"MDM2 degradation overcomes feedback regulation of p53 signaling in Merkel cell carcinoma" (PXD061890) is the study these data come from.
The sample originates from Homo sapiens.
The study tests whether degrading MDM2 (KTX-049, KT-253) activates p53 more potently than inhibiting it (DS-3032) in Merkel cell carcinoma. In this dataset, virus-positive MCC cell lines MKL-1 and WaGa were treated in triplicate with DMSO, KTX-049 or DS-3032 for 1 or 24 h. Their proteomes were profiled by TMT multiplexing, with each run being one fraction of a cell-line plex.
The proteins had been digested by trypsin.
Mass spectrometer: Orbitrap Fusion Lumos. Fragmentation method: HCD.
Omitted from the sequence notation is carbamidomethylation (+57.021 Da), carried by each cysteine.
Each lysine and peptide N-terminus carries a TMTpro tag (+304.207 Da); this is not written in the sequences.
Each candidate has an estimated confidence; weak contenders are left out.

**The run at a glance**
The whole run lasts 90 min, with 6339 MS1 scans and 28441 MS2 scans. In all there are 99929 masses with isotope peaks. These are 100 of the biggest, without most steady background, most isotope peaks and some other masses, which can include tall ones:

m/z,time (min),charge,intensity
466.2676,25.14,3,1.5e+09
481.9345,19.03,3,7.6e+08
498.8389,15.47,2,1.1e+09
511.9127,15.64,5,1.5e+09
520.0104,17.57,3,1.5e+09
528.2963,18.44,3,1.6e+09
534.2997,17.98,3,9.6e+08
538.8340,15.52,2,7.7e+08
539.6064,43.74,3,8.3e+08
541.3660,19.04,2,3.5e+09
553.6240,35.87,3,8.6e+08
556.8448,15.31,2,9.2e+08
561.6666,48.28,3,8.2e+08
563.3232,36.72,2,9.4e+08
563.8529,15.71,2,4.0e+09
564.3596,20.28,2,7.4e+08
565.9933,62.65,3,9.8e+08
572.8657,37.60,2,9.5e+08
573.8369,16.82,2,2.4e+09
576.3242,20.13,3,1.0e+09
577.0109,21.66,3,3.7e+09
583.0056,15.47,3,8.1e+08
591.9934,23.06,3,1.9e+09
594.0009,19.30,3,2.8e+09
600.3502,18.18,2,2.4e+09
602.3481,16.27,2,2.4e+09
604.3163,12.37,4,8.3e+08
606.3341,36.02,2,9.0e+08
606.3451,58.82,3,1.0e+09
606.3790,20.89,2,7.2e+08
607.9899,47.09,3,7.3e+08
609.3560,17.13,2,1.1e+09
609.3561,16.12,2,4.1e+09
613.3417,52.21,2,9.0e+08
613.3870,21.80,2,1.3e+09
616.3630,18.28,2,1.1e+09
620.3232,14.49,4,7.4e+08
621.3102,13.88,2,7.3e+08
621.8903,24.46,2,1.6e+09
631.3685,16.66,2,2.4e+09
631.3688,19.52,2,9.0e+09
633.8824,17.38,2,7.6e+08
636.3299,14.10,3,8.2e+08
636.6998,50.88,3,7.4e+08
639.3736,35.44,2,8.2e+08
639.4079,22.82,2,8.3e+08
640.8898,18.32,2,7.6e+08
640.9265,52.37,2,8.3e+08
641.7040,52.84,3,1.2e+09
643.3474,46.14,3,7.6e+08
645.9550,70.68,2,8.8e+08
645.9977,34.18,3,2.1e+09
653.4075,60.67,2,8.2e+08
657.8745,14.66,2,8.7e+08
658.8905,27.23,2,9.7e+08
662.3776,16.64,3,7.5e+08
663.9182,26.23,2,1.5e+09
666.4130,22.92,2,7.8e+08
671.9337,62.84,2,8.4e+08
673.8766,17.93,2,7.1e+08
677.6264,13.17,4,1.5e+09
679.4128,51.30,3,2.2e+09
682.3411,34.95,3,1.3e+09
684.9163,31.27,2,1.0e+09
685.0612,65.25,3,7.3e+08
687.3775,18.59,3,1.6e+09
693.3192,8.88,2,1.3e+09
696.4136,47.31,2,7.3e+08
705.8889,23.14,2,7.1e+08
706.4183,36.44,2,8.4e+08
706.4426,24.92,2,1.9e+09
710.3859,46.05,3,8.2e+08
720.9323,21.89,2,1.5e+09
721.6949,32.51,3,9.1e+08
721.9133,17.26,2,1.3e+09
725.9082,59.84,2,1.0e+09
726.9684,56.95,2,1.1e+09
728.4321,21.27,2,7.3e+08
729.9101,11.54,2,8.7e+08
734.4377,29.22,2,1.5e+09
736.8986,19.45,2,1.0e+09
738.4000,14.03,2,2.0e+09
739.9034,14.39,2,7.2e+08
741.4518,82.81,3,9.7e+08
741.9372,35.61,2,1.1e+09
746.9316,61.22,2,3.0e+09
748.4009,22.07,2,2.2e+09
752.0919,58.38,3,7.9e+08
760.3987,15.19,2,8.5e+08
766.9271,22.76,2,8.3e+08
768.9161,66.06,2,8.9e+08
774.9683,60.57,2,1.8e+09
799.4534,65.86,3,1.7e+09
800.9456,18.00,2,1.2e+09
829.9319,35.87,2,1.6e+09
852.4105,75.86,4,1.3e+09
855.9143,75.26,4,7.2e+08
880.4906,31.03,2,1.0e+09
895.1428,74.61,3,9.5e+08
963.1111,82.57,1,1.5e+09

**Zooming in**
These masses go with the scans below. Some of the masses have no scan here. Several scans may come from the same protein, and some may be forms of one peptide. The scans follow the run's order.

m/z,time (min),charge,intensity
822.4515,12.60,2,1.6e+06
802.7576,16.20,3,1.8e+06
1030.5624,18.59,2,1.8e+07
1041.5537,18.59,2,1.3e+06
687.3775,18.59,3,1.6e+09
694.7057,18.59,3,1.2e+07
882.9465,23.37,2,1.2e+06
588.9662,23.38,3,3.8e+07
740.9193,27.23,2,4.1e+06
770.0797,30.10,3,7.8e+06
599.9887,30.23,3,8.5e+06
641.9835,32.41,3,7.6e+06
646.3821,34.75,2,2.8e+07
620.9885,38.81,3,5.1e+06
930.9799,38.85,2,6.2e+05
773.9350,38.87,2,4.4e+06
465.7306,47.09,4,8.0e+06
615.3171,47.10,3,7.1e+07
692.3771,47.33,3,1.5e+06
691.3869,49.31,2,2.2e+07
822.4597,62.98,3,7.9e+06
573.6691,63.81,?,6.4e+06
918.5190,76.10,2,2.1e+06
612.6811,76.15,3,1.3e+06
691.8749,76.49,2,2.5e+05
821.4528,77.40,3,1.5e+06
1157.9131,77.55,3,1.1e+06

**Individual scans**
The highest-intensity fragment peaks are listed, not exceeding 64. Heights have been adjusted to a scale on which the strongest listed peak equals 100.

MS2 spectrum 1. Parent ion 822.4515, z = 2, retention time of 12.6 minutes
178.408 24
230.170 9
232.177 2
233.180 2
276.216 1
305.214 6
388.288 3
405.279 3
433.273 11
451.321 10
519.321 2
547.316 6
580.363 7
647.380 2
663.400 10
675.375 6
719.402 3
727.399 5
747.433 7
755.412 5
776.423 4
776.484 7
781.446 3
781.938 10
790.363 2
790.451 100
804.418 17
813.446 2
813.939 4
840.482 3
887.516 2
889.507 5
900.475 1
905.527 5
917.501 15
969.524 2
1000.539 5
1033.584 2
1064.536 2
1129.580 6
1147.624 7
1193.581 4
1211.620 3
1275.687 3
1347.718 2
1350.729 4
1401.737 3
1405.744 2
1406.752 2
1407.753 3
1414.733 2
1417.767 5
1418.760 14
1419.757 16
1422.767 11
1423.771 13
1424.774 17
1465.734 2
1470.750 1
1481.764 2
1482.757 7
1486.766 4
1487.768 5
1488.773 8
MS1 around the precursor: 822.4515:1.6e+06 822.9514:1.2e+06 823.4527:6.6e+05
Rank 1: QNQELM(ox)EK, 99%
Ions assigned:
178.408 24 ?
230.170 9 ?
232.177 2 ?
233.180 2 ?
276.216 1 ?
305.214 6 intact tag
388.288 3 ?
405.279 3 a1
433.273 11 b1
451.321 10 y1
519.321 2 a2
547.316 6 b2
580.363 7 y2
647.380 2 a3
663.400 10 y3-CH4SO
675.375 6 b3
719.402 3 ?
727.399 5 y3
747.433 7 ?
755.412 5 ?
776.423 4 a4
776.484 7 y4-CH4SO
781.446 3 ?
781.938 10 ?
790.363 2 ?
790.451 100 precursor-CH4SO(2+)
804.418 17 b4
813.446 2 precursor-H2O(2+)
813.939 4 precursor-NH3(2+)
840.482 3 y4
887.516 2 ?
889.507 5 a5
900.475 1 b5-NH3
905.527 5 y5-CH4SO
917.501 15 b5
969.524 2 y5
1000.539 5 b6-CH4SO
1033.584 2 y6-CH4SO
1064.536 2 b6
1129.580 6 b7-CH4SO
1147.624 7 y7-CH4SO
1193.581 4 b7
1211.620 3 y7
1275.687 3 ?
1347.718 2 ?
1350.729 4 ?
1401.737 3 ?
1405.744 2 ?
1406.752 2 ?
1407.753 3 ?
1414.733 2 ?
1417.767 5 ?
1418.760 14 ?
1419.757 16 ?
1422.767 11 ?
1423.771 13 ?
1424.774 17 ?
1465.734 2 ?
1470.750 1 ?
1481.764 2 ?
1482.757 7 ?
1486.766 4 ?
1487.768 5 ?
1488.773 8 ?

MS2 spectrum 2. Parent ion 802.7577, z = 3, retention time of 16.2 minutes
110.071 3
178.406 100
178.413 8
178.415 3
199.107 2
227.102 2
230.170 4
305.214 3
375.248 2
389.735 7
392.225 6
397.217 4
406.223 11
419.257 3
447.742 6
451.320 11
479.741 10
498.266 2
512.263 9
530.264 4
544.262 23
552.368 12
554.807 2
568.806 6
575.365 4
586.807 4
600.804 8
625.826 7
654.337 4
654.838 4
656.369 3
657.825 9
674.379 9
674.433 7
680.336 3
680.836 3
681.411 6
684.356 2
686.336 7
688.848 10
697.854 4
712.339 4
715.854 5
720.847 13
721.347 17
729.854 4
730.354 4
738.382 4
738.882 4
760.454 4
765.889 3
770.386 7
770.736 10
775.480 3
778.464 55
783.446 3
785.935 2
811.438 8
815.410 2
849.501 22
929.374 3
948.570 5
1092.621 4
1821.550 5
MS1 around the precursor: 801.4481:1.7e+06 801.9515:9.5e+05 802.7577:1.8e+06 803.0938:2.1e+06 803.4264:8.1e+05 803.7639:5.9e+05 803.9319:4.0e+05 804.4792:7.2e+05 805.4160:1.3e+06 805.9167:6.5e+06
Rank 1: NGPTHM(ox)ELNGSVAPETK, 99%
Ions assigned:
110.071 3 immonium H
178.406 100 ?
178.413 8 ?
178.415 3 ?
199.107 2 int(PT)
227.102 2 int(PE)
230.170 4 ?
305.214 3 intact tag
375.248 2 ?
389.735 7 y4(2+)
392.225 6 ?
397.217 4 b5-H2O(2+)
406.223 11 b5(2+)
419.257 3 b1
447.742 6 ?
451.320 11 y1
479.741 10 b6(2+)
498.266 2 ?
512.263 9 ?
530.264 4 ?
544.262 23 b7(2+)
552.368 12 y2
554.807 2 ?
568.806 6 ?
575.365 4 ?
586.807 4 ?
600.804 8 b8(2+)
625.826 7 ?
654.337 4 ?
654.838 4 ?
656.369 3 b4-H2O
657.825 9 b9(2+)
674.379 9 b4
674.433 7 ?
680.336 3 ?
680.836 3 ?
681.411 6 y3
684.356 2 ?
686.336 7 b10(2+)
688.848 10 ?
697.854 4 ?
712.339 4 ?
715.854 5 ?
720.847 13 b11-H2O(2+)
721.347 17 b11-H2O(2+) 13C
729.854 4 b11(2+)
730.354 4 b11(2+) 13C
738.382 4 ?
738.882 4 ?
760.454 4 y4-H2O
765.889 3 ?
770.386 7 b12-H2O(2+)
770.736 10 ?
775.480 3 ?
778.464 55 y4
783.446 3 a5
785.935 2 ?
811.438 8 b5
815.410 2 ?
849.501 22 y5
929.374 3 ?
948.570 5 y6
1092.621 4 y8
1821.550 5 ?

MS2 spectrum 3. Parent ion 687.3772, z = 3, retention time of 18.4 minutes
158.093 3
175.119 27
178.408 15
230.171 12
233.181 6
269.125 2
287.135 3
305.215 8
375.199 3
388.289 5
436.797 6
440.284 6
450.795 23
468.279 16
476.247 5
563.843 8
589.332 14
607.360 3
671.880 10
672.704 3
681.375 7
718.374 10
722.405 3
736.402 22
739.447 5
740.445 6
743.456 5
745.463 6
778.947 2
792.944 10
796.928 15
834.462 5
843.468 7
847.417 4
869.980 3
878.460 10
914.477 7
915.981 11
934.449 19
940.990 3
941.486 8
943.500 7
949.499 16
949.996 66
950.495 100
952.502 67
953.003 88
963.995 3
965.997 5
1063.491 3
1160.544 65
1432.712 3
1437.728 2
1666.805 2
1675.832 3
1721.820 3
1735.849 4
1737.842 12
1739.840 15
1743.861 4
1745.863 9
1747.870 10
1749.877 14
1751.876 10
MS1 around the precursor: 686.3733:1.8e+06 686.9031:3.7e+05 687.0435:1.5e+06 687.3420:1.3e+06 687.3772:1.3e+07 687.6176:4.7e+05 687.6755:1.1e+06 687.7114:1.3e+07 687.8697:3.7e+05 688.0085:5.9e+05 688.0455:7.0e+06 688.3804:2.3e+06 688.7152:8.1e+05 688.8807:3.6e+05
Rank 1: YKPESEELTAER, 99%
Ions assigned:
158.093 3 y1-NH3
175.119 27 y1
178.408 15 ?
230.171 12 ?
233.181 6 ?
269.125 2 ?
287.135 3 y2-NH3
305.215 8 intact tag
375.199 3 y3
388.289 5 ?
436.797 6 ?
440.284 6 a1
450.795 23 b2(2+)
468.279 16 b1
476.247 5 y4
563.843 8 b4(2+)
589.332 14 y5
607.360 3 b5(2+)
671.880 10 b6(2+)
672.704 3 ?
681.375 7 precursor-H2O(3+)
718.374 10 y6
722.405 3 ?
736.402 22 b7(2+)
739.447 5 ?
740.445 6 ?
743.456 5 ?
745.463 6 ?
778.947 2 ?
792.944 10 b8(2+)
796.928 15 y11(2+)
834.462 5 b9-H2O(2+)
843.468 7 b9(2+)
847.417 4 y7
869.980 3 b10-H2O(2+)
878.460 10 ?
914.477 7 ?
915.981 11 ?
934.449 19 y8
940.990 3 ?
941.486 8 ?
943.500 7 b11(2+)
949.499 16 ?
949.996 66 ?
950.495 100 ?
952.502 67 ?
953.003 88 ?
963.995 3 ?
965.997 5 ?
1063.491 3 y9
1160.544 65 y10
1432.712 3 ?
1437.728 2 ?
1666.805 2 ?
1675.832 3 ?
1721.820 3 ?
1735.849 4 ?
1737.842 12 ?
1739.840 15 ?
1743.861 4 ?
1745.863 9 ?
1747.870 10 ?
1749.877 14 ?
1751.876 10 ?

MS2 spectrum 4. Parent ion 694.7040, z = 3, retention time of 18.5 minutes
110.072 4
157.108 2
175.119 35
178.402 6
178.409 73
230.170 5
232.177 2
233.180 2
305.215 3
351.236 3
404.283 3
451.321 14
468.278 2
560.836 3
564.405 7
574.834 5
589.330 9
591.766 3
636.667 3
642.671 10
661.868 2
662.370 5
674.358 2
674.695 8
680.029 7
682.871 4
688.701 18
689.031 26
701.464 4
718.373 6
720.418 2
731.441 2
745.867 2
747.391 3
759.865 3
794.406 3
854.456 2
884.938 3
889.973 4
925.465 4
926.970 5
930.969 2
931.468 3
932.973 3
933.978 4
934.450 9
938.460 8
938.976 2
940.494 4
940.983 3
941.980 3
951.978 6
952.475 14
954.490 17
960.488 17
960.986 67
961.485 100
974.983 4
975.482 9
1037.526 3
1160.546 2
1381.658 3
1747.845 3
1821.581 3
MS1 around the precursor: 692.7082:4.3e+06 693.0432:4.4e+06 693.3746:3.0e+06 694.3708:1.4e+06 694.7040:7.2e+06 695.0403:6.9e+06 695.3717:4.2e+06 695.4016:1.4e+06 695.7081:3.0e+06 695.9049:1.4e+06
Against scan 3, this peptide measures about 21.98 Da heavier. The peaks in common include scan 3's b1, y1, y5, y6 and y8. Shifted by that mass, divided by the ion's charge: scan 3's b4(2+) to 574.83, b6(2+) to 682.87, b7(2+) to 747.39, b9(2+) to 854.46, b11(2+) to 954.49.
Rank 1: YKPESEELTAER, carrying a sodium ion in place of a proton (+21.982 Da) at an undetermined site, 90%
Ions assigned:
110.072 4 ?
157.108 2 y1-H2O
175.119 35 y1
178.402 6 ?
178.409 73 ?
230.170 5 ?
232.177 2 ?
233.180 2 ?
305.215 3 intact tag
351.236 3 ?
404.283 3 ?
451.321 14 ?
468.278 2 b1
560.836 3 ?
564.405 7 ?
574.834 5 b4(2+)
589.330 9 y5
591.766 3 y10(2+)
636.667 3 ?
642.671 10 ?
661.868 2 ?
662.370 5 ?
674.358 2 b6-NH3(2+)
674.695 8 ?
680.029 7 ?
682.871 4 b6(2+)
688.701 18 precursor-H2O(3+)
689.031 26 precursor-NH3(3+)
701.464 4 ?
718.373 6 y6
720.418 2 ?
731.441 2 ?
745.867 2 ?
747.391 3 b7(2+)
759.865 3 ?
794.406 3 ?
854.456 2 b9(2+)
884.938 3 ?
889.973 4 b10(2+)
925.465 4 ?
926.970 5 ?
930.969 2 ?
931.468 3 ?
932.973 3 ?
933.978 4 ?
934.450 9 y8
938.460 8 ?
938.976 2 ?
940.494 4 ?
940.983 3 ?
941.980 3 ?
951.978 6 ?
952.475 14 ?
954.490 17 b11(2+)
960.488 17 ?
960.986 67 ?
961.485 100 ?
974.983 4 ?
975.482 9 ?
1037.526 3 ?
1160.546 2 ?
1381.658 3 ?
1747.845 3 ?
1821.581 3 ?

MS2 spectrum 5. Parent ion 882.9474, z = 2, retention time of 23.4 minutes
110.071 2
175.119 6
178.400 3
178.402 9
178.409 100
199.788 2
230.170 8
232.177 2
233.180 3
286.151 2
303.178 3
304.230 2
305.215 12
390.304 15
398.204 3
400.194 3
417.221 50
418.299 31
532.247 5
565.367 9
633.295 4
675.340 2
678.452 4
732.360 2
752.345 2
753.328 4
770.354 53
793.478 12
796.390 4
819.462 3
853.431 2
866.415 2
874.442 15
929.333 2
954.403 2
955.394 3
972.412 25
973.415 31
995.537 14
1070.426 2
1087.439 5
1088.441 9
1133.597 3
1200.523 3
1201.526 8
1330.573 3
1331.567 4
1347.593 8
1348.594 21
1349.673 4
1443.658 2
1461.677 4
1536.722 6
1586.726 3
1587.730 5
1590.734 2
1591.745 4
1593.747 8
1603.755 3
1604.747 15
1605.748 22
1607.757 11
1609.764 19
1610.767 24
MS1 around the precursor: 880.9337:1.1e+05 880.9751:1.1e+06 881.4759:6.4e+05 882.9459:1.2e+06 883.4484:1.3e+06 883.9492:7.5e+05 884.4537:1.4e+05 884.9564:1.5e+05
Rank 1: IFIDSDHTDNQR, 99%
Ions assigned:
110.071 2 immonium H
175.119 6 y1
178.400 3 ?
178.402 9 ?
178.409 100 ?
199.788 2 ?
230.170 8 ?
232.177 2 ?
233.180 3 ?
286.151 2 y2-NH3
303.178 3 y2
304.230 2 ?
305.215 12 intact tag
390.304 15 a1
398.204 3 ?
400.194 3 y3-NH3
417.221 50 y3
418.299 31 b1
532.247 5 y4
565.367 9 b2
633.295 4 y5
675.340 2 ?
678.452 4 b3
732.360 2 ?
752.345 2 y6-H2O
753.328 4 y6-NH3
770.354 53 y6
793.478 12 b4
796.390 4 ?
819.462 3 ?
853.431 2 ?
866.415 2 ?
874.442 15 ?
929.333 2 ?
954.403 2 y8-H2O
955.394 3 y8-NH3
972.412 25 y8
973.415 31 ?
995.537 14 b6
1070.426 2 ?
1087.439 5 y9
1088.441 9 ?
1133.597 3 ?
1200.523 3 y10
1201.526 8 ?
1330.573 3 y11-NH3
1331.567 4 y11-NH3 13C
1347.593 8 y11
1348.594 21 ?
1349.673 4 ?
1443.658 2 ?
1461.677 4 ?
1536.722 6 ?
1586.726 3 ?
1587.730 5 ?
1590.734 2 ?
1591.745 4 ?
1593.747 8 ?
1603.755 3 ?
1604.747 15 ?
1605.748 22 ?
1607.757 11 ?
1609.764 19 ?
1610.767 24 ?

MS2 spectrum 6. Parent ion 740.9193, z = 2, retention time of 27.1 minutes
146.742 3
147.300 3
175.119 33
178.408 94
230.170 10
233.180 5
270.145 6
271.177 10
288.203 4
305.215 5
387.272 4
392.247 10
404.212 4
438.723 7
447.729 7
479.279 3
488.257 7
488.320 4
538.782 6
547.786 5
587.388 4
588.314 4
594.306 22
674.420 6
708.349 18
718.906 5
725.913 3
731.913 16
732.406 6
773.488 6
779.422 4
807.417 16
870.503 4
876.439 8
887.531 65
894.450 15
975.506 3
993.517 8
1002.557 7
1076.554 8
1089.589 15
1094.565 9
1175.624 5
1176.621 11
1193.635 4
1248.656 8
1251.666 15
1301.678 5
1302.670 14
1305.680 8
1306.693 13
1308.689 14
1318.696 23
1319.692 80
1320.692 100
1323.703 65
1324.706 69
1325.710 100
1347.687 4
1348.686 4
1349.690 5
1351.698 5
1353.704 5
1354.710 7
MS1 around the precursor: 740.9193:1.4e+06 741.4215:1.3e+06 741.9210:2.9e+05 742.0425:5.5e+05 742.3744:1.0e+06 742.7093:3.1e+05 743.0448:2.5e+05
Rank 1: SSDNVSVTVLR, 99%
Ions assigned:
146.742 3 ?
147.300 3 ?
175.119 33 y1
178.408 94 ?
230.170 10 ?
233.180 5 ?
270.145 6 ?
271.177 10 y2-NH3
288.203 4 y2
305.215 5 intact tag
387.272 4 y3
392.247 10 b1
404.212 4 ?
438.723 7 ?
447.729 7 ?
479.279 3 b2
488.257 7 ?
488.320 4 y4
538.782 6 ?
547.786 5 ?
587.388 4 y5
588.314 4 ?
594.306 22 b3
674.420 6 y6
708.349 18 b4
718.906 5 ?
725.913 3 ?
731.913 16 precursor-H2O(2+)
732.406 6 precursor-NH3(2+)
773.488 6 y7
779.422 4 a5
807.417 16 b5
870.503 4 y8-NH3
876.439 8 b6-H2O
887.531 65 y8
894.450 15 b6
975.506 3 b7-H2O
993.517 8 b7
1002.557 7 y9
1076.554 8 b8-H2O
1089.589 15 y10
1094.565 9 b8
1175.624 5 b9-H2O
1176.621 11 ?
1193.635 4 b9
1248.656 8 ?
1251.666 15 ?
1301.678 5 ?
1302.670 14 ?
1305.680 8 ?
1306.693 13 ?
1308.689 14 ?
1318.696 23 ?
1319.692 80 ?
1320.692 100 ?
1323.703 65 ?
1324.706 69 ?
1325.710 100 ?
1347.687 4 ?
1348.686 4 ?
1349.690 5 ?
1351.698 5 ?
1353.704 5 ?
1354.710 7 ?

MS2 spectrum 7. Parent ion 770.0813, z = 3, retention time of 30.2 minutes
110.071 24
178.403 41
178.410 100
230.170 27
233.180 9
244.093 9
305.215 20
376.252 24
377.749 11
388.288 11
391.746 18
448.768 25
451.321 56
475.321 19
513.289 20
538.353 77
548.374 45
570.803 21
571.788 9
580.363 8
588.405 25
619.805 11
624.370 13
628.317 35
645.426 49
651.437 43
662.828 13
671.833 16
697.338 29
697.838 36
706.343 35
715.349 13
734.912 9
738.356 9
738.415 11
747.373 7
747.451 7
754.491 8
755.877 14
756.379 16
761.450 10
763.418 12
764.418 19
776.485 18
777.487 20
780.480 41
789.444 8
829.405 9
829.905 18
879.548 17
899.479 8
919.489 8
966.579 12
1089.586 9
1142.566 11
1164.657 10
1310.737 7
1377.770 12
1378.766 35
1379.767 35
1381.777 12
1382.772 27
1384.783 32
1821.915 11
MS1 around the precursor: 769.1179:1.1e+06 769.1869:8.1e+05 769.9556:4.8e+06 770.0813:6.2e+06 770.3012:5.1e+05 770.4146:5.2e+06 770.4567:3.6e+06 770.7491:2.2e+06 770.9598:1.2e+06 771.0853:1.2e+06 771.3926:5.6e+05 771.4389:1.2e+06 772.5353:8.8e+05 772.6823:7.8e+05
Rank 1: AVLGHNEDDSSVEISK, 99%
Ions assigned:
110.071 24 immonium H
178.403 41 ?
178.410 100 ?
230.170 27 ?
233.180 9 ?
244.093 9 int(NE)
305.215 20 intact tag
376.252 24 b1
377.749 11 ?
388.288 11 ?
391.746 18 b5(2+)
448.768 25 b6(2+)
451.321 56 y1
475.321 19 b2
513.289 20 b7(2+)
538.353 77 y2
548.374 45 ?
570.803 21 b8(2+)
571.788 9 ?
580.363 8 ?
588.405 25 b3
619.805 11 b9-NH3(2+)
624.370 13 ?
628.317 35 b9(2+)
645.426 49 b4
651.437 43 y3
662.828 13 b10-H2O(2+)
671.833 16 b10(2+)
697.338 29 ?
697.838 36 ?
706.343 35 b11-H2O(2+)
715.349 13 b11(2+)
734.912 9 ?
738.356 9 ?
738.415 11 ?
747.373 7 ?
747.451 7 ?
754.491 8 ?
755.877 14 b12-H2O(2+)
756.379 16 b12-H2O(2+) 13C
761.450 10 ?
763.418 12 ?
764.418 19 ?
776.485 18 ?
777.487 20 ?
780.480 41 y4
789.444 8 ?
829.405 9 b13(2+)
829.905 18 ?
879.548 17 y5
899.479 8 ?
919.489 8 ?
966.579 12 y6
1089.586 9 ?
1142.566 11 ?
1164.657 10 ?
1310.737 7 ?
1377.770 12 ?
1378.766 35 ?
1379.767 35 ?
1381.777 12 ?
1382.772 27 ?
1384.783 32 ?
1821.915 11 ?

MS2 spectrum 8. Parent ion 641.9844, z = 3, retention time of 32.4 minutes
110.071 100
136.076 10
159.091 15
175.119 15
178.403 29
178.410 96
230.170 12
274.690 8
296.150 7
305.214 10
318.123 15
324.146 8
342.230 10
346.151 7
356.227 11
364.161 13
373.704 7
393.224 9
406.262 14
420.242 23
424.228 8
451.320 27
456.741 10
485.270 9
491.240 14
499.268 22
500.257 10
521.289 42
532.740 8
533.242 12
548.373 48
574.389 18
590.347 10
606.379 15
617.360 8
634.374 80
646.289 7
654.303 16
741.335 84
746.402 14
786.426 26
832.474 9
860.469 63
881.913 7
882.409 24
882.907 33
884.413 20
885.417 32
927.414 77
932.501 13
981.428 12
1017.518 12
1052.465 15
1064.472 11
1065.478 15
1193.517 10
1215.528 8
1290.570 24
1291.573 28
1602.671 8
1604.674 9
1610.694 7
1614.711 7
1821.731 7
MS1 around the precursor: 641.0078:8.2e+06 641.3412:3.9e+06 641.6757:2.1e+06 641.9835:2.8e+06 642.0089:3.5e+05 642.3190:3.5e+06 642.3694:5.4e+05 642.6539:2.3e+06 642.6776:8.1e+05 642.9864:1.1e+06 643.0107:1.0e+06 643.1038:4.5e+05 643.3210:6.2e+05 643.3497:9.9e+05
Rank 1: DTLPEHWSYGVCR, 99%
Ions assigned:
110.071 100 immonium H
136.076 10 immonium Y
159.091 15 immonium W
175.119 15 y1
178.403 29 ?
178.410 96 ?
230.170 12 ?
274.690 8 ?
296.150 7 int(HW-CO)
305.214 10 intact tag
318.123 15 y2-NH3
324.146 8 int(HW)
342.230 10 ?
346.151 7 int(PEH-H2O)
356.227 11 ?
364.161 13 int(PEH)
373.704 7 ?
393.224 9 ?
406.262 14 ?
420.242 23 b1
424.228 8 ?
451.320 27 ?
456.741 10 ?
485.270 9 ?
491.240 14 y4
499.268 22 b6(2+)
500.257 10 ?
521.289 42 b2
532.740 8 y8(2+)
533.242 12 ?
548.373 48 ?
574.389 18 ?
590.347 10 ?
606.379 15 a3
617.360 8 ?
634.374 80 b3
646.289 7 ?
654.303 16 y5
741.335 84 y6
746.402 14 ?
786.426 26 ?
832.474 9 a5
860.469 63 b5
881.913 7 ?
882.409 24 ?
882.907 33 ?
884.413 20 ?
885.417 32 ?
927.414 77 y7
932.501 13 ?
981.428 12 ?
1017.518 12 ?
1052.465 15 ?
1064.472 11 y8
1065.478 15 y8 13C
1193.517 10 y9
1215.528 8 ?
1290.570 24 y10
1291.573 28 y10 13C
1602.671 8 ?
1604.674 9 ?
1610.694 7 ?
1614.711 7 ?
1821.731 7 ?
Likely also present: VIGHYAGEDATDAFR (3+), giving 393.22 y3, 574.39 b3, 981.43 y9, 1052.47 y10, 1215.53 y11

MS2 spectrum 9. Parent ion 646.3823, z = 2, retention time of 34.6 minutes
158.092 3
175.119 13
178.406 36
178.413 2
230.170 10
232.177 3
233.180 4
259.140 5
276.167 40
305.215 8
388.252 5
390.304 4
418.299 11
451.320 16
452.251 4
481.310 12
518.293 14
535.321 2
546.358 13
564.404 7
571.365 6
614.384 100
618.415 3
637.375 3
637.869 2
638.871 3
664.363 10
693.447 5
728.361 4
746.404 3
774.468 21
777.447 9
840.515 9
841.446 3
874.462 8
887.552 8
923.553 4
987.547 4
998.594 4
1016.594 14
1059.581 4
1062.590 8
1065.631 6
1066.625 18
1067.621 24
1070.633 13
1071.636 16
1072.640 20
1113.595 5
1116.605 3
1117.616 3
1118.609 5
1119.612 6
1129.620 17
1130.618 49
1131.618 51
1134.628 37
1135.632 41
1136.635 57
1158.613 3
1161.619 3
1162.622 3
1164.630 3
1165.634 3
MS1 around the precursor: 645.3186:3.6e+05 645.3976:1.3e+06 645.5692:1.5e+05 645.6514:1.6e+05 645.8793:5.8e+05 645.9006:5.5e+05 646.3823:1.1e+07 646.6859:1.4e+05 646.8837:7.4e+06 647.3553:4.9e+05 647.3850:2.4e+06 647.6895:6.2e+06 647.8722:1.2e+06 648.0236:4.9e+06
Rank 1: LQVELETR, 99%
Ions assigned:
158.092 3 y1-NH3
175.119 13 y1
178.406 36 ?
178.413 2 ?
230.170 10 ?
232.177 3 ?
233.180 4 ?
259.140 5 y2-NH3
276.167 40 y2
305.215 8 intact tag
388.252 5 ?
390.304 4 a1
418.299 11 b1
451.320 16 ?
452.251 4 ?
481.310 12 ?
518.293 14 y4
535.321 2 ?
546.358 13 b2
564.404 7 ?
571.365 6 ?
614.384 100 ?
618.415 3 ?
637.375 3 precursor-H2O(2+)
637.869 2 precursor-NH3(2+)
638.871 3 ?
664.363 10 ?
693.447 5 ?
728.361 4 ?
746.404 3 y6
774.468 21 b4
777.447 9 ?
840.515 9 ?
841.446 3 ?
874.462 8 y7
887.552 8 b5
923.553 4 ?
987.547 4 ?
998.594 4 ?
1016.594 14 b6
1059.581 4 ?
1062.590 8 ?
1065.631 6 ?
1066.625 18 ?
1067.621 24 ?
1070.633 13 ?
1071.636 16 ?
1072.640 20 ?
1113.595 5 ?
1116.605 3 ?
1117.616 3 ?
1118.609 5 ?
1119.612 6 ?
1129.620 17 ?
1130.618 49 ?
1131.618 51 ?
1134.628 37 ?
1135.632 41 ?
1136.635 57 ?
1158.613 3 ?
1161.619 3 ?
1162.622 3 ?
1164.630 3 ?
1165.634 3 ?

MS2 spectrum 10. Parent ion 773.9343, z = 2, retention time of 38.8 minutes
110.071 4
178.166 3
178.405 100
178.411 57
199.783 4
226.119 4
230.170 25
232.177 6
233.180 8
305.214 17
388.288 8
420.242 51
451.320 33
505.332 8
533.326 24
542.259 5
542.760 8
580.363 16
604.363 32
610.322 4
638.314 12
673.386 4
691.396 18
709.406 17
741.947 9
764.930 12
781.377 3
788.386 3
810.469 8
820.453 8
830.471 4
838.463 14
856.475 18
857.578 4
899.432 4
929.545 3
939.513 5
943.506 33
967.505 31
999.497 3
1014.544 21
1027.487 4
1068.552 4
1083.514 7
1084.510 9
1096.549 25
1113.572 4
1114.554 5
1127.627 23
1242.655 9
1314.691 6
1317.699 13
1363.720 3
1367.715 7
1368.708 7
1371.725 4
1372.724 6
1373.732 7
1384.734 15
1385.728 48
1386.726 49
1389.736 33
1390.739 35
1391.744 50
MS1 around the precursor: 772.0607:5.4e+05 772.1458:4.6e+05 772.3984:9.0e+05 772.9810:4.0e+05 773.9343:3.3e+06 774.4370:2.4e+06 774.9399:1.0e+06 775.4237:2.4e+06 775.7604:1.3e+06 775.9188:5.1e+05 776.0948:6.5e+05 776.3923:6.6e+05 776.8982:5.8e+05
Rank 1: DLASFEEK, 99%
Ions assigned:
110.071 4 ?
178.166 3 ?
178.405 100 ?
178.411 57 ?
199.783 4 ?
226.119 4 ?
230.170 25 ?
232.177 6 ?
233.180 8 ?
305.214 17 intact tag
388.288 8 ?
420.242 51 b1
451.320 33 y1
505.332 8 a2
533.326 24 b2
542.259 5 ?
542.760 8 ?
580.363 16 y2
604.363 32 b3
610.322 4 ?
638.314 12 ?
673.386 4 b4-H2O
691.396 18 b4
709.406 17 y3
741.947 9 ?
764.930 12 precursor-H2O(2+)
781.377 3 ?
788.386 3 ?
810.469 8 a5
820.453 8 b5-H2O
830.471 4 ?
838.463 14 b5
856.475 18 y4
857.578 4 ?
899.432 4 ?
929.545 3 ?
939.513 5 a6
943.506 33 y5
967.505 31 b6
999.497 3 ?
1014.544 21 y6
1027.487 4 ?
1068.552 4 a7
1083.514 7 ?
1084.510 9 ?
1096.549 25 b7
1113.572 4 ?
1114.554 5 ?
1127.627 23 y7
1242.655 9 ?
1314.691 6 ?
1317.699 13 ?
1363.720 3 ?
1367.715 7 ?
1368.708 7 ?
1371.725 4 ?
1372.724 6 ?
1373.732 7 ?
1384.734 15 ?
1385.728 48 ?
1386.726 49 ?
1389.736 33 ?
1390.739 35 ?
1391.744 50 ?

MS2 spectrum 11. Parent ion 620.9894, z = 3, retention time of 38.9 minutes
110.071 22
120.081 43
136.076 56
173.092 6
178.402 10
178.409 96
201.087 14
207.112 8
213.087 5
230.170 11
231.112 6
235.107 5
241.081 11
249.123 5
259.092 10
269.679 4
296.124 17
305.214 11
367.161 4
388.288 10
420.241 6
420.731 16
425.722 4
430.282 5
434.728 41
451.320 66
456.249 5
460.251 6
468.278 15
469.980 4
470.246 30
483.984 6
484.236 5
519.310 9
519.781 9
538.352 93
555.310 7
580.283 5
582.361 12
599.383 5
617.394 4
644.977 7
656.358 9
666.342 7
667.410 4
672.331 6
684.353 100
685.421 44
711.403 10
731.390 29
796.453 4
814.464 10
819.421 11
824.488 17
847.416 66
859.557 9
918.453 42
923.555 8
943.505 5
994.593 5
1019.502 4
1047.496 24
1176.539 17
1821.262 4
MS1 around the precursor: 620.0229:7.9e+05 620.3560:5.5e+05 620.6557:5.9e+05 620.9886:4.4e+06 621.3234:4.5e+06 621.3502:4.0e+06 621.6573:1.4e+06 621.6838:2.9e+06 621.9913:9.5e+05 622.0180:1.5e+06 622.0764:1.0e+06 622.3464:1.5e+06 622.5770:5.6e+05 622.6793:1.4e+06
Rank 1: YSEYAEEFSK, 99%
Ions assigned:
110.071 22 ?
120.081 43 immonium F
136.076 56 immonium Y
173.092 6 int(AE-CO)
178.402 10 ?
178.409 96 ?
201.087 14 int(AE)
207.112 8 int(YA-CO)
213.087 5 ?
230.170 11 ?
231.112 6 ?
235.107 5 int(YA)
241.081 11 int(EE-H2O)
249.123 5 ?
259.092 10 int(EE)
269.679 4 y2(2+)
296.124 17 ?
305.214 11 intact tag
367.161 4 ?
388.288 10 ?
420.241 6 ?
420.731 16 ?
425.722 4 ?
430.282 5 ?
434.728 41 ?
451.320 66 y1
456.249 5 ?
460.251 6 ?
468.278 15 b1
469.980 4 ?
470.246 30 ?
483.984 6 ?
484.236 5 ?
519.310 9 ?
519.781 9 ?
538.352 93 y2
555.310 7 b2
580.283 5 ?
582.361 12 ?
599.383 5 ?
617.394 4 ?
644.977 7 ?
656.358 9 a3
666.342 7 b3-H2O
667.410 4 y3-H2O
672.331 6 ?
684.353 100 b3
685.421 44 y3
711.403 10 ?
731.390 29 ?
796.453 4 y4-H2O
814.464 10 y4
819.421 11 a4
824.488 17 ?
847.416 66 b4
859.557 9 ?
918.453 42 b5
923.555 8 ?
943.505 5 y5
994.593 5 ?
1019.502 4 a6
1047.496 24 b6
1176.539 17 b7
1821.262 4 ?
Likely also present: DVPDHAVLEMK (3+), giving 519.31 b2, 582.36 y2, 711.40 y3, 731.39 b4, 824.49 y4, 923.56 y5, 994.59 y6

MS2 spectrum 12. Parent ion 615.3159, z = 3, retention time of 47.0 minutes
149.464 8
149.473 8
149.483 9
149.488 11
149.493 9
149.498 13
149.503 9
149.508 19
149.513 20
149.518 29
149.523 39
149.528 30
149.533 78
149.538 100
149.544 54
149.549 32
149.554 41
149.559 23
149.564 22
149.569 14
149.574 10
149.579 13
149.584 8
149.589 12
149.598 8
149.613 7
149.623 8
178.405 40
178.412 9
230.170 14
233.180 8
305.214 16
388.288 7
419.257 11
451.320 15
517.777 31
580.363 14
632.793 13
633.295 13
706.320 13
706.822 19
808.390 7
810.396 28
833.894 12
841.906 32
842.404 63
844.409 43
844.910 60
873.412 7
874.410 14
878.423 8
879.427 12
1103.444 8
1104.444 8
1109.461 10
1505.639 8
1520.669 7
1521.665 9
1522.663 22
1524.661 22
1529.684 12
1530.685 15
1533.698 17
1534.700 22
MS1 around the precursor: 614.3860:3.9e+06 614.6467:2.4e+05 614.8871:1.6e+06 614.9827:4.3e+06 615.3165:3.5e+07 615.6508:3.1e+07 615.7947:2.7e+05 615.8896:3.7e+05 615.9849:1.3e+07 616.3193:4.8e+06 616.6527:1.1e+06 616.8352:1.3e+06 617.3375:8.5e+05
Rank 1: NFEDVAFDEK with a sodium ion in place of a proton (+21.982 Da) (unlocalised), 25%; alternatively something else, 75%
Ions assigned:
149.464 8 ?
149.473 8 ?
149.483 9 ?
149.488 11 ?
149.493 9 ?
149.498 13 ?
149.503 9 ?
149.508 19 ?
149.513 20 ?
149.518 29 ?
149.523 39 ?
149.528 30 ?
149.533 78 ?
149.538 100 ?
149.544 54 ?
149.549 32 ?
149.554 41 ?
149.559 23 ?
149.564 22 ?
149.569 14 ?
149.574 10 ?
149.579 13 ?
149.584 8 ?
149.589 12 ?
149.598 8 ?
149.613 7 ?
149.623 8 ?
178.405 40 ?
178.412 9 ?
230.170 14 ?
233.180 8 ?
305.214 16 intact tag
388.288 7 ?
419.257 11 b1
451.320 15 y1
517.777 31 y6(2+)
580.363 14 y2
632.793 13 ?
633.295 13 ?
706.320 13 ?
706.822 19 ?
808.390 7 ?
810.396 28 b4
833.894 12 ?
841.906 32 ?
842.404 63 ?
844.409 43 ?
844.910 60 ?
873.412 7 ?
874.410 14 ?
878.423 8 ?
879.427 12 ?
1103.444 8 ?
1104.444 8 ?
1109.461 10 ?
1505.639 8 ?
1520.669 7 ?
1521.665 9 ?
1522.663 22 ?
1524.661 22 ?
1529.684 12 ?
1530.685 15 ?
1533.698 17 ?
1534.700 22 ?

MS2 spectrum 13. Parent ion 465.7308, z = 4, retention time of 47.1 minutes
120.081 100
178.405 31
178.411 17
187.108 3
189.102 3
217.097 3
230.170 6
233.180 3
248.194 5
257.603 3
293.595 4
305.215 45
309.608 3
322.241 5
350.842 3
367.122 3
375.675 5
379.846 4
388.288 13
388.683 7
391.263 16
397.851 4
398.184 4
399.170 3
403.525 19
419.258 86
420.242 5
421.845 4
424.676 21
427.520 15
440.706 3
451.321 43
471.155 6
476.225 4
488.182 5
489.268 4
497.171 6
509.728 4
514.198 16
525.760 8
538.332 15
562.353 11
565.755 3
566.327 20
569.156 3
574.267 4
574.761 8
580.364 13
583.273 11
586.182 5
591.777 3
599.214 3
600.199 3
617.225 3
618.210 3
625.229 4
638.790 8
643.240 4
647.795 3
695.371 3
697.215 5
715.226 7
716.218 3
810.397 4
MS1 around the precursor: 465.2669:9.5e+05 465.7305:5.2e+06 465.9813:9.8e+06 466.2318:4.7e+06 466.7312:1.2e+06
Rank 1: unassigned

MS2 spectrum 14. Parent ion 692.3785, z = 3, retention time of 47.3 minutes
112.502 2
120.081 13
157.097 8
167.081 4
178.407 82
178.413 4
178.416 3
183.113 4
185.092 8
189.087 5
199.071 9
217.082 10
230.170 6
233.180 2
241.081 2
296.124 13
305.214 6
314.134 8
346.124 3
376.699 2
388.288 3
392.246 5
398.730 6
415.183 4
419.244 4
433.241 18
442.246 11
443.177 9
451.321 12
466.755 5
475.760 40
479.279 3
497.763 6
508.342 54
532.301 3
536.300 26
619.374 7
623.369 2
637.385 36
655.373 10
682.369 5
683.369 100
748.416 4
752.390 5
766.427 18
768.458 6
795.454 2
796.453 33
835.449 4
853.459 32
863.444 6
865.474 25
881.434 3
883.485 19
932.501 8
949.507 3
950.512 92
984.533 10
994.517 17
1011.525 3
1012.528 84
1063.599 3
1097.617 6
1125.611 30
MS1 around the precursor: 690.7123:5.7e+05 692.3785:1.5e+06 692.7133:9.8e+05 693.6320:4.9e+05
Rank 1: SSGFISELPSEEGK, 99%
Ions assigned:
112.502 2 ?
120.081 13 immonium F
157.097 8 int(PS-CO)
167.081 4 int(PS-H2O)
178.407 82 ?
178.413 4 ?
178.416 3 ?
183.113 4 ?
185.092 8 int(PS)
189.087 5 int(SE-CO)
199.071 9 int(SE-H2O)
217.082 10 int(SE)
230.170 6 ?
233.180 2 ?
241.081 2 ?
296.124 13 int(PSE-H2O)
305.214 6 intact tag
314.134 8 int(PSE)
346.124 3 int(SEE)
376.699 2 ?
388.288 3 ?
392.246 5 b1
398.730 6 ?
415.183 4 ?
419.244 4 ?
433.241 18 ?
442.246 11 ?
443.177 9 int(PSEE)
451.321 12 y1
466.755 5 y6-H2O(2+)
475.760 40 y6(2+)
479.279 3 b2
497.763 6 ?
508.342 54 y2
532.301 3 y7(2+)
536.300 26 b3
619.374 7 y3-H2O
623.369 2 ?
637.385 36 y3
655.373 10 a4
682.369 5 ?
683.369 100 b4
748.416 4 y4-H2O
752.390 5 ?
766.427 18 y4
768.458 6 a5
795.454 2 ?
796.453 33 b5
835.449 4 y5-H2O
853.459 32 y5
863.444 6 ?
865.474 25 b6-H2O
881.434 3 ?
883.485 19 b6
932.501 8 y6-H2O
949.507 3 ?
950.512 92 y6
984.533 10 a7
994.517 17 b7-H2O
1011.525 3 ?
1012.528 84 b7
1063.599 3 y7
1097.617 6 a8
1125.611 30 b8

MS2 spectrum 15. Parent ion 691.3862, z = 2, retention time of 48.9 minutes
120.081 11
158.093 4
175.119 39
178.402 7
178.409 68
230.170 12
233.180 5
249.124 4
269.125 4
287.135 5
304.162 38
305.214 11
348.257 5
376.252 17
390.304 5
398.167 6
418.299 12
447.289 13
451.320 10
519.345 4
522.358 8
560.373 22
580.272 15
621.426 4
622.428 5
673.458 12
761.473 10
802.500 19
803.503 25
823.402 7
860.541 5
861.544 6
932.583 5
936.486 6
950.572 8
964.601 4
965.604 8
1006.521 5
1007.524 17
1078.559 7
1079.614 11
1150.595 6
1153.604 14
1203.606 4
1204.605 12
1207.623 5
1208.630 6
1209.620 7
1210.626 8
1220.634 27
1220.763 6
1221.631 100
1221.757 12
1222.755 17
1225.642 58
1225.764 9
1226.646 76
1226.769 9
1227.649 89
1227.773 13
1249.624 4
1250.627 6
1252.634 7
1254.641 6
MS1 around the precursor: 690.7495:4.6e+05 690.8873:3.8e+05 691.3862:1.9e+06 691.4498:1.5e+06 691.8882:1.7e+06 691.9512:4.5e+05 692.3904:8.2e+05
Rank 1: AALLEFEER, 99%
Ions assigned:
120.081 11 immonium F
158.093 4 y1-NH3
175.119 39 y1
178.402 7 ?
178.409 68 ?
230.170 12 ?
233.180 5 ?
249.124 4 ?
269.125 4 ?
287.135 5 y2-NH3
304.162 38 y2
305.214 11 intact tag
348.257 5 a1
376.252 17 b1
390.304 5 ?
398.167 6 ?
418.299 12 ?
447.289 13 b2
451.320 10 ?
519.345 4 ?
522.358 8 ?
560.373 22 b3
580.272 15 y4
621.426 4 ?
622.428 5 ?
673.458 12 b4
761.473 10 ?
802.500 19 b5
803.503 25 ?
823.402 7 ?
860.541 5 ?
861.544 6 ?
932.583 5 ?
936.486 6 ?
950.572 8 ?
964.601 4 ?
965.604 8 ?
1006.521 5 y8
1007.524 17 ?
1078.559 7 ?
1079.614 11 ?
1150.595 6 ?
1153.604 14 ?
1203.606 4 ?
1204.605 12 ?
1207.623 5 ?
1208.630 6 ?
1209.620 7 ?
1210.626 8 ?
1220.634 27 ?
1220.763 6 ?
1221.631 100 ?
1221.757 12 ?
1222.755 17 ?
1225.642 58 ?
1225.764 9 ?
1226.646 76 ?
1226.769 9 ?
1227.649 89 ?
1227.773 13 ?
1249.624 4 ?
1250.627 6 ?
1252.634 7 ?
1254.641 6 ?

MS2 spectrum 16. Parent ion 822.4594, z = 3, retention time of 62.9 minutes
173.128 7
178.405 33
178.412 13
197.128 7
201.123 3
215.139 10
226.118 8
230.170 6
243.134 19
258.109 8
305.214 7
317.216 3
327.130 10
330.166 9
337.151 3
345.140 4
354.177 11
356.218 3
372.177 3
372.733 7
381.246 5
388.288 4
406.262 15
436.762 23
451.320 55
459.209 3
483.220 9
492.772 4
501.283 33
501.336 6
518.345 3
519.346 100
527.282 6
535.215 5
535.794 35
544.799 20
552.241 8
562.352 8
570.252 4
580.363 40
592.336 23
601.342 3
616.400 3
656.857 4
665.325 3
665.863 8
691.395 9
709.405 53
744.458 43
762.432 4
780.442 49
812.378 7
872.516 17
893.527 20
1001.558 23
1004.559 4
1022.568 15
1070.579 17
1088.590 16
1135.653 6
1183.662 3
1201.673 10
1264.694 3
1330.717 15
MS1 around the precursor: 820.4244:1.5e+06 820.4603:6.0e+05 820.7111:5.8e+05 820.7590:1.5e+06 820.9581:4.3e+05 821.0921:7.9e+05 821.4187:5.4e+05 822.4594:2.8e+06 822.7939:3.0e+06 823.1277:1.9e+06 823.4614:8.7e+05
Rank 1: TLPQQESLEIELAEEK, 99%
Ions assigned:
173.128 7 int(SL-CO)
178.405 33 ?
178.412 13 ?
197.128 7 ?
201.123 3 int(SL)
215.139 10 int(LE-CO)
226.118 8 int(PQ)
230.170 6 ?
243.134 19 int(LE)
258.109 8 int(QE)
305.214 7 intact tag
317.216 3 ?
327.130 10 int(QES-H2O)
330.166 9 int(ESL)
337.151 3 ?
345.140 4 int(QES)
354.177 11 int(PQQ)
356.218 3 int(LEI)
372.177 3 int(EIE)
372.733 7 ?
381.246 5 ?
388.288 4 ?
406.262 15 b1
436.762 23 ?
451.320 55 y1
459.209 3 int(ESLE)
483.220 9 int(PQQE)
492.772 4 ?
501.283 33 ?
501.336 6 b2-H2O
518.345 3 ?
519.346 100 b2
527.282 6 ?
535.215 5 ?
535.794 35 ?
544.799 20 ?
552.241 8 ?
562.352 8 y2-H2O
570.252 4 int(PQQES)
580.363 40 y2
592.336 23 ?
601.342 3 ?
616.400 3 b3
656.857 4 ?
665.325 3 ?
665.863 8 ?
691.395 9 y3-H2O
709.405 53 y3
744.458 43 b4
762.432 4 y4-H2O
780.442 49 y4
812.378 7 ?
872.516 17 b5
893.527 20 y5
1001.558 23 b6
1004.559 4 y6-H2O
1022.568 15 y6
1070.579 17 b7-H2O
1088.590 16 b7
1135.653 6 y7
1183.662 3 b8-H2O
1201.673 10 b8
1264.694 3 y8
1330.717 15 b9

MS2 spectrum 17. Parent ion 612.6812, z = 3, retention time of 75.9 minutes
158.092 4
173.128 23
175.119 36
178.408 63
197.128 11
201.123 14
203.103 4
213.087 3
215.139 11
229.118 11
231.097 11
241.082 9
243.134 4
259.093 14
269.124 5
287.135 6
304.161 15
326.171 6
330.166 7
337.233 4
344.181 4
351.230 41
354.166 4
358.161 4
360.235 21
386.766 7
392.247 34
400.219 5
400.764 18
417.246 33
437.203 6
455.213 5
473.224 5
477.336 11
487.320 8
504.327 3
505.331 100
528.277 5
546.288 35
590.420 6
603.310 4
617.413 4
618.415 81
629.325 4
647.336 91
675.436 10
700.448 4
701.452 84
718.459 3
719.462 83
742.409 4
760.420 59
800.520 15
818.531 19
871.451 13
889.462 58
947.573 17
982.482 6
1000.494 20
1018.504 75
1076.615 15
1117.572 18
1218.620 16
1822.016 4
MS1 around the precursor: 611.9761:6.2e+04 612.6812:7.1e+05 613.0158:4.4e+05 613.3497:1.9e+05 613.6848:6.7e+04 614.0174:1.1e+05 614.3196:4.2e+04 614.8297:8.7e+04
Rank 1: SIITVEELTEIER, 99%
Ions assigned:
158.092 4 y1-NH3
173.128 23 int(TV-CO)
175.119 36 y1
178.408 63 ?
197.128 11 int(IT-H2O)
201.123 14 int(TV)
203.103 4 int(TE-CO)
213.087 3 int(TE-H2O)
215.139 11 int(IT)
229.118 11 int(VE)
231.097 11 int(TE)
241.082 9 int(EE-H2O)
243.134 4 int(EL)
259.093 14 int(EE)
269.124 5 ?
287.135 6 y2-NH3
304.161 15 y2
326.171 6 int(ELT-H2O)
330.166 7 int(TVE)
337.233 4 ?
344.181 4 int(ELT)
351.230 41 ?
354.166 4 ?
358.161 4 int(VEE)
360.235 21 ?
386.766 7 ?
392.247 34 b1
400.219 5 y3-NH3
400.764 18 ?
417.246 33 y3
437.203 6 ?
455.213 5 ?
473.224 5 int(EELT)
477.336 11 a2
487.320 8 b2-H2O
504.327 3 ?
505.331 100 b2
528.277 5 y4-H2O
546.288 35 y4
590.420 6 a3
603.310 4 ?
617.413 4 ?
618.415 81 b3
629.325 4 y5-H2O
647.336 91 y5
675.436 10 ?
700.448 4 ?
701.452 84 b4-H2O
718.459 3 ?
719.462 83 b4
742.409 4 y6-H2O
760.420 59 y6
800.520 15 b5-H2O
818.531 19 b5
871.451 13 y7-H2O
889.462 58 y7
947.573 17 b6
982.482 6 ?
1000.494 20 y8-H2O
1018.504 75 y8
1076.615 15 b7
1117.572 18 y9
1218.620 16 y10
1822.016 4 ?

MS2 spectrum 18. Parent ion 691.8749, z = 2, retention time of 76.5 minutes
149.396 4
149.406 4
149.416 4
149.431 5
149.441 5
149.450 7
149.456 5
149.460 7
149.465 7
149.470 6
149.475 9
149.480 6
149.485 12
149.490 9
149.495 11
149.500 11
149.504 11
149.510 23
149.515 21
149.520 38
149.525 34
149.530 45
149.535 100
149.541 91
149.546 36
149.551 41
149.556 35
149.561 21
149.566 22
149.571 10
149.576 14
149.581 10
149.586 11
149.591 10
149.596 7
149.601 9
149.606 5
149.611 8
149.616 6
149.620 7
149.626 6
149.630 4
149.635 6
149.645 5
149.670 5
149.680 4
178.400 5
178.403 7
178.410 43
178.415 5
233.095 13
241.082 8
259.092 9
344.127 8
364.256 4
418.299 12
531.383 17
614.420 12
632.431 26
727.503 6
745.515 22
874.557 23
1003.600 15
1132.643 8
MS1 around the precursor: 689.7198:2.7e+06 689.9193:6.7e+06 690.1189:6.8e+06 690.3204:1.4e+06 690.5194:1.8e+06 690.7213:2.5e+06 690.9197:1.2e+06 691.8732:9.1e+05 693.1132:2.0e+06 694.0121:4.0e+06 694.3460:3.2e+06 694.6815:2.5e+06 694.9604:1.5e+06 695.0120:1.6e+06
Rank 1: LITLEEEMT, 99%
Ions assigned:
149.396 4 ?
149.406 4 ?
149.416 4 ?
149.431 5 ?
149.441 5 ?
149.450 7 ?
149.456 5 ?
149.460 7 ?
149.465 7 ?
149.470 6 ?
149.475 9 ?
149.480 6 ?
149.485 12 ?
149.490 9 ?
149.495 11 ?
149.500 11 ?
149.504 11 ?
149.510 23 ?
149.515 21 ?
149.520 38 ?
149.525 34 ?
149.530 45 ?
149.535 100 ?
149.541 91 ?
149.546 36 ?
149.551 41 ?
149.556 35 ?
149.561 21 ?
149.566 22 ?
149.571 10 ?
149.576 14 ?
149.581 10 ?
149.586 11 ?
149.591 10 ?
149.596 7 ?
149.601 9 ?
149.606 5 ?
149.611 8 ?
149.616 6 ?
149.620 7 ?
149.626 6 ?
149.630 4 ?
149.635 6 ?
149.645 5 ?
149.670 5 ?
149.680 4 ?
178.400 5 ?
178.403 7 ?
178.410 43 ?
178.415 5 ?
233.095 13 y2-H2O
241.082 8 ?
259.092 9 ?
344.127 8 ?
364.256 4 ?
418.299 12 b1
531.383 17 b2
614.420 12 b3-H2O
632.431 26 b3
727.503 6 b4-H2O
745.515 22 b4
874.557 23 b5
1003.600 15 b6
1132.643 8 b7

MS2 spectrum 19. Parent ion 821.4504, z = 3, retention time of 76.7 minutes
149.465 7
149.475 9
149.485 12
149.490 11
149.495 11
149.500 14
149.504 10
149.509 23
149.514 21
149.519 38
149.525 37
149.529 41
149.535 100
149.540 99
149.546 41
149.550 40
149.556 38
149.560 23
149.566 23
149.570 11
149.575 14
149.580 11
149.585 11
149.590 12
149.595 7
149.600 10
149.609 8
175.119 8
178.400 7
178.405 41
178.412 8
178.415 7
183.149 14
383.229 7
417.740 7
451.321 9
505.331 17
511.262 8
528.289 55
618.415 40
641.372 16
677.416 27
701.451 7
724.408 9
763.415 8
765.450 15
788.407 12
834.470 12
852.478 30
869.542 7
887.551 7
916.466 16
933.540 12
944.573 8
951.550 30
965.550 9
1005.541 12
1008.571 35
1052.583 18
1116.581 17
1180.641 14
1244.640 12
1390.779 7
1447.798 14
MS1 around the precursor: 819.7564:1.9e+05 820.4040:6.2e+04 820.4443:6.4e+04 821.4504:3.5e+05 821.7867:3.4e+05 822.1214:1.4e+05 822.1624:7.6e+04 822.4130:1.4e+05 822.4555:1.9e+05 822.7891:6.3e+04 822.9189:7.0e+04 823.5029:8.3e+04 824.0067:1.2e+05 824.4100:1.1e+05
Rank 1: SLLM(ox)SVGPIQSLQM(ox)LPQQR, 99%
Ions assigned:
149.465 7 ?
149.475 9 ?
149.485 12 ?
149.490 11 ?
149.495 11 ?
149.500 14 ?
149.504 10 ?
149.509 23 ?
149.514 21 ?
149.519 38 ?
149.525 37 ?
149.529 41 ?
149.535 100 ?
149.540 99 ?
149.546 41 ?
149.550 40 ?
149.556 38 ?
149.560 23 ?
149.566 23 ?
149.570 11 ?
149.575 14 ?
149.580 11 ?
149.585 11 ?
149.590 12 ?
149.595 7 ?
149.600 10 ?
149.609 8 ?
175.119 8 y1
178.400 7 ?
178.405 41 ?
178.412 8 ?
178.415 7 ?
183.149 14 ?
383.229 7 ?
417.740 7 ?
451.321 9 ?
505.331 17 b2
511.262 8 y4-NH3
528.289 55 y4
618.415 40 b3
641.372 16 y5
677.416 27 ?
701.451 7 b4-CH4SO
724.408 9 y6-CH4SO
763.415 8 ?
765.450 15 b4
788.407 12 y6
834.470 12 b5-H2O
852.478 30 b5
869.542 7 ?
887.551 7 b6-CH4SO
916.466 16 y7
933.540 12 b6-H2O
944.573 8 b7-CH4SO
951.550 30 b6
965.550 9 y8-CH4SO
1005.541 12 ?
1008.571 35 b7
1052.583 18 y9-CH4SO
1116.581 17 y9
1180.641 14 y10-CH4SO
1244.640 12 y10
1390.779 7 y12-CH4SO
1447.798 14 y13-CH4SO

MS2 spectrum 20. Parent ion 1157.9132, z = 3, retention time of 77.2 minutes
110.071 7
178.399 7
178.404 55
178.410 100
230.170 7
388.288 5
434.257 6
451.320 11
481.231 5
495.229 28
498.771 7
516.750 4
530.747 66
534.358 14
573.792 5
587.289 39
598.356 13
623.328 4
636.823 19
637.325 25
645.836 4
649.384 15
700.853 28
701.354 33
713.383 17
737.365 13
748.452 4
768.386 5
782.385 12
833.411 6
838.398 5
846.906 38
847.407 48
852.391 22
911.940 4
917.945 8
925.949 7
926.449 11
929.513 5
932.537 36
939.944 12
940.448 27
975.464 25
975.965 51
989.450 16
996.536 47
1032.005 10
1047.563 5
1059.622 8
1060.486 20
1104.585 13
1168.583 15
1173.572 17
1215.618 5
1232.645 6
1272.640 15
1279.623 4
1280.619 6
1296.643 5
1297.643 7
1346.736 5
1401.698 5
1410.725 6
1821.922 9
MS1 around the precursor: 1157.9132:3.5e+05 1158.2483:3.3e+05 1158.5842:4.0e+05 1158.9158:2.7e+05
Rank 1: ESTDDHAIVQYEWALLQGDPSVDM(ox)K, 99%
Ions assigned:
110.071 7 immonium H
178.399 7 ?
178.404 55 ?
178.410 100 ?
230.170 7 ?
388.288 5 ?
434.257 6 b1
451.320 11 y1
481.231 5 ?
495.229 28 b6(2+)
498.771 7 y6(2+)
516.750 4 ?
530.747 66 b7(2+)
534.358 14 y2-CH4SO
573.792 5 ?
587.289 39 b8(2+)
598.356 13 y2
623.328 4 ?
636.823 19 b9(2+)
637.325 25 b9(2+) 13C
645.836 4 ?
649.384 15 y3-CH4SO
700.853 28 b10(2+)
701.354 33 b10(2+) 13C
713.383 17 y3
737.365 13 b4
748.452 4 y4-CH4SO
768.386 5 ?
782.385 12 b11(2+)
833.411 6 ?
838.398 5 b12-NH3(2+)
846.906 38 b12(2+)
847.407 48 b12(2+) 13C
852.391 22 b5
911.940 4 ?
917.945 8 ?
925.949 7 ?
926.449 11 ?
929.513 5 ?
932.537 36 y6-CH4SO
939.944 12 b13(2+)
940.448 27 ?
975.464 25 b14(2+)
975.965 51 b14(2+) 13C
989.450 16 b6
996.536 47 y6
1032.005 10 b15(2+)
1047.563 5 y7-CH4SO
1059.622 8 ?
1060.486 20 b7
1104.585 13 y8-CH4SO
1168.583 15 y8
1173.572 17 b8
1215.618 5 ?
1232.645 6 y9-CH4SO
1272.640 15 b9
1279.623 4 y9-NH3
1280.619 6 y9-NH3 13C
1296.643 5 y9
1297.643 7 y9 13C
1346.736 5 ?
1401.698 5 ?
1410.725 6 ?
1821.922 9 ?

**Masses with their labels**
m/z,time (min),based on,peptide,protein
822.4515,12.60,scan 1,QNQELM(ox)EK,ANKRD24
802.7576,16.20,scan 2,NGPTHM(ox)ELNGSVAPETK,ANKRD24
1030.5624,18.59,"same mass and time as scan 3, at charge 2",YKPESEELTAER,P4HB
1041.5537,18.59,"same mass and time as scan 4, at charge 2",YKPESEELTAER + a sodium ion in place of a proton (+21.982 Da) (site open),P4HB
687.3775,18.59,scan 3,YKPESEELTAER,P4HB
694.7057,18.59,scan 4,YKPESEELTAER with a sodium ion in place of a proton (+21.982 Da) (unlocalised),P4HB
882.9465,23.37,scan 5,IFIDSDHTDNQR,P4HB
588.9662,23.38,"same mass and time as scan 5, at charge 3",IFIDSDHTDNQR,P4HB
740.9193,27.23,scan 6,SSDNVSVTVLR,LRP11
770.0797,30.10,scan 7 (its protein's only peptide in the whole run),AVLGHNEDDSSVEISK,FANCA (rests on one peptide)
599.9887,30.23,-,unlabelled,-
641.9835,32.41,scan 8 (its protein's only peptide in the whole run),DTLPEHWSYGVCR,PLEKHA7 (rests on one peptide)
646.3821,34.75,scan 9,LQVELETR,ANKRD24
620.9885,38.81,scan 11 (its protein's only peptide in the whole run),YSEYAEEFSK,MTMR6 (rests on one peptide)
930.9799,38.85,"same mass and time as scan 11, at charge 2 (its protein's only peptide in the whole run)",YSEYAEEFSK,MTMR6 (rests on one peptide)
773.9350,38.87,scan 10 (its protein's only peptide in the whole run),DLASFEEK,MCF2L (rests on one peptide)
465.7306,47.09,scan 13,unlabelled,-
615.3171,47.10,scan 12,NFEDVAFDEK + a sodium ion in place of a proton (+21.982 Da) (site open) (only a guess),"P4HB, if the peptide is right"
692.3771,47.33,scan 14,SSGFISELPSEEGK,CARMIL1
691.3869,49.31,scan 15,AALLEFEER,RBM33
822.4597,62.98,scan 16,TLPQQESLEIELAEEK,CARMIL1
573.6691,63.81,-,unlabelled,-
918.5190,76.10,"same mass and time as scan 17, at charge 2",SIITVEELTEIER,CARMIL1
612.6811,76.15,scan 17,SIITVEELTEIER,CARMIL1
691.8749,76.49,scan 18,LITLEEEMT,P4HB
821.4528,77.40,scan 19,SLLM(ox)SVGPIQSLQM(ox)LPQQR,RBM33
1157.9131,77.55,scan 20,ESTDDHAIVQYEWALLQGDPSVDM(ox)K,LRP11

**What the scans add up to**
- Scans 1, 2 and 9: 3 peptides of Ankyrin repeat domain-containing protein 24 (ANKRD24, Q8TF21). These scans cover residues 454-461, 539-555 and 721-728 of its 1146 residues.
- Scans 3, 4, 5 and 18: 3 peptides of Protein disulfide-isomerase (P4HB, P07237). These scans cover residues 289-300, 317-325 and 327-338 of its 508 residues. Scan 12 may belong here too.
- Scans 6 and 20: 2 peptides of Low-density lipoprotein receptor-related protein 11 (LRP11, Q86VZ4). These scans cover residues 233-257 and 288-298 of its 500 residues.
- Scans 14, 16 and 17: 3 peptides of F-actin-uncapping protein LRRC16A (CARMIL1, Q5VZK9). These scans cover residues 874-889, 894-906 and 967-980 of its 1371 residues.
- Scans 15 and 19: 2 peptides of RNA-binding protein 33 (RBM33, Q96EV2). These scans cover residues 254-262 and 1116-1134 of its 1170 residues.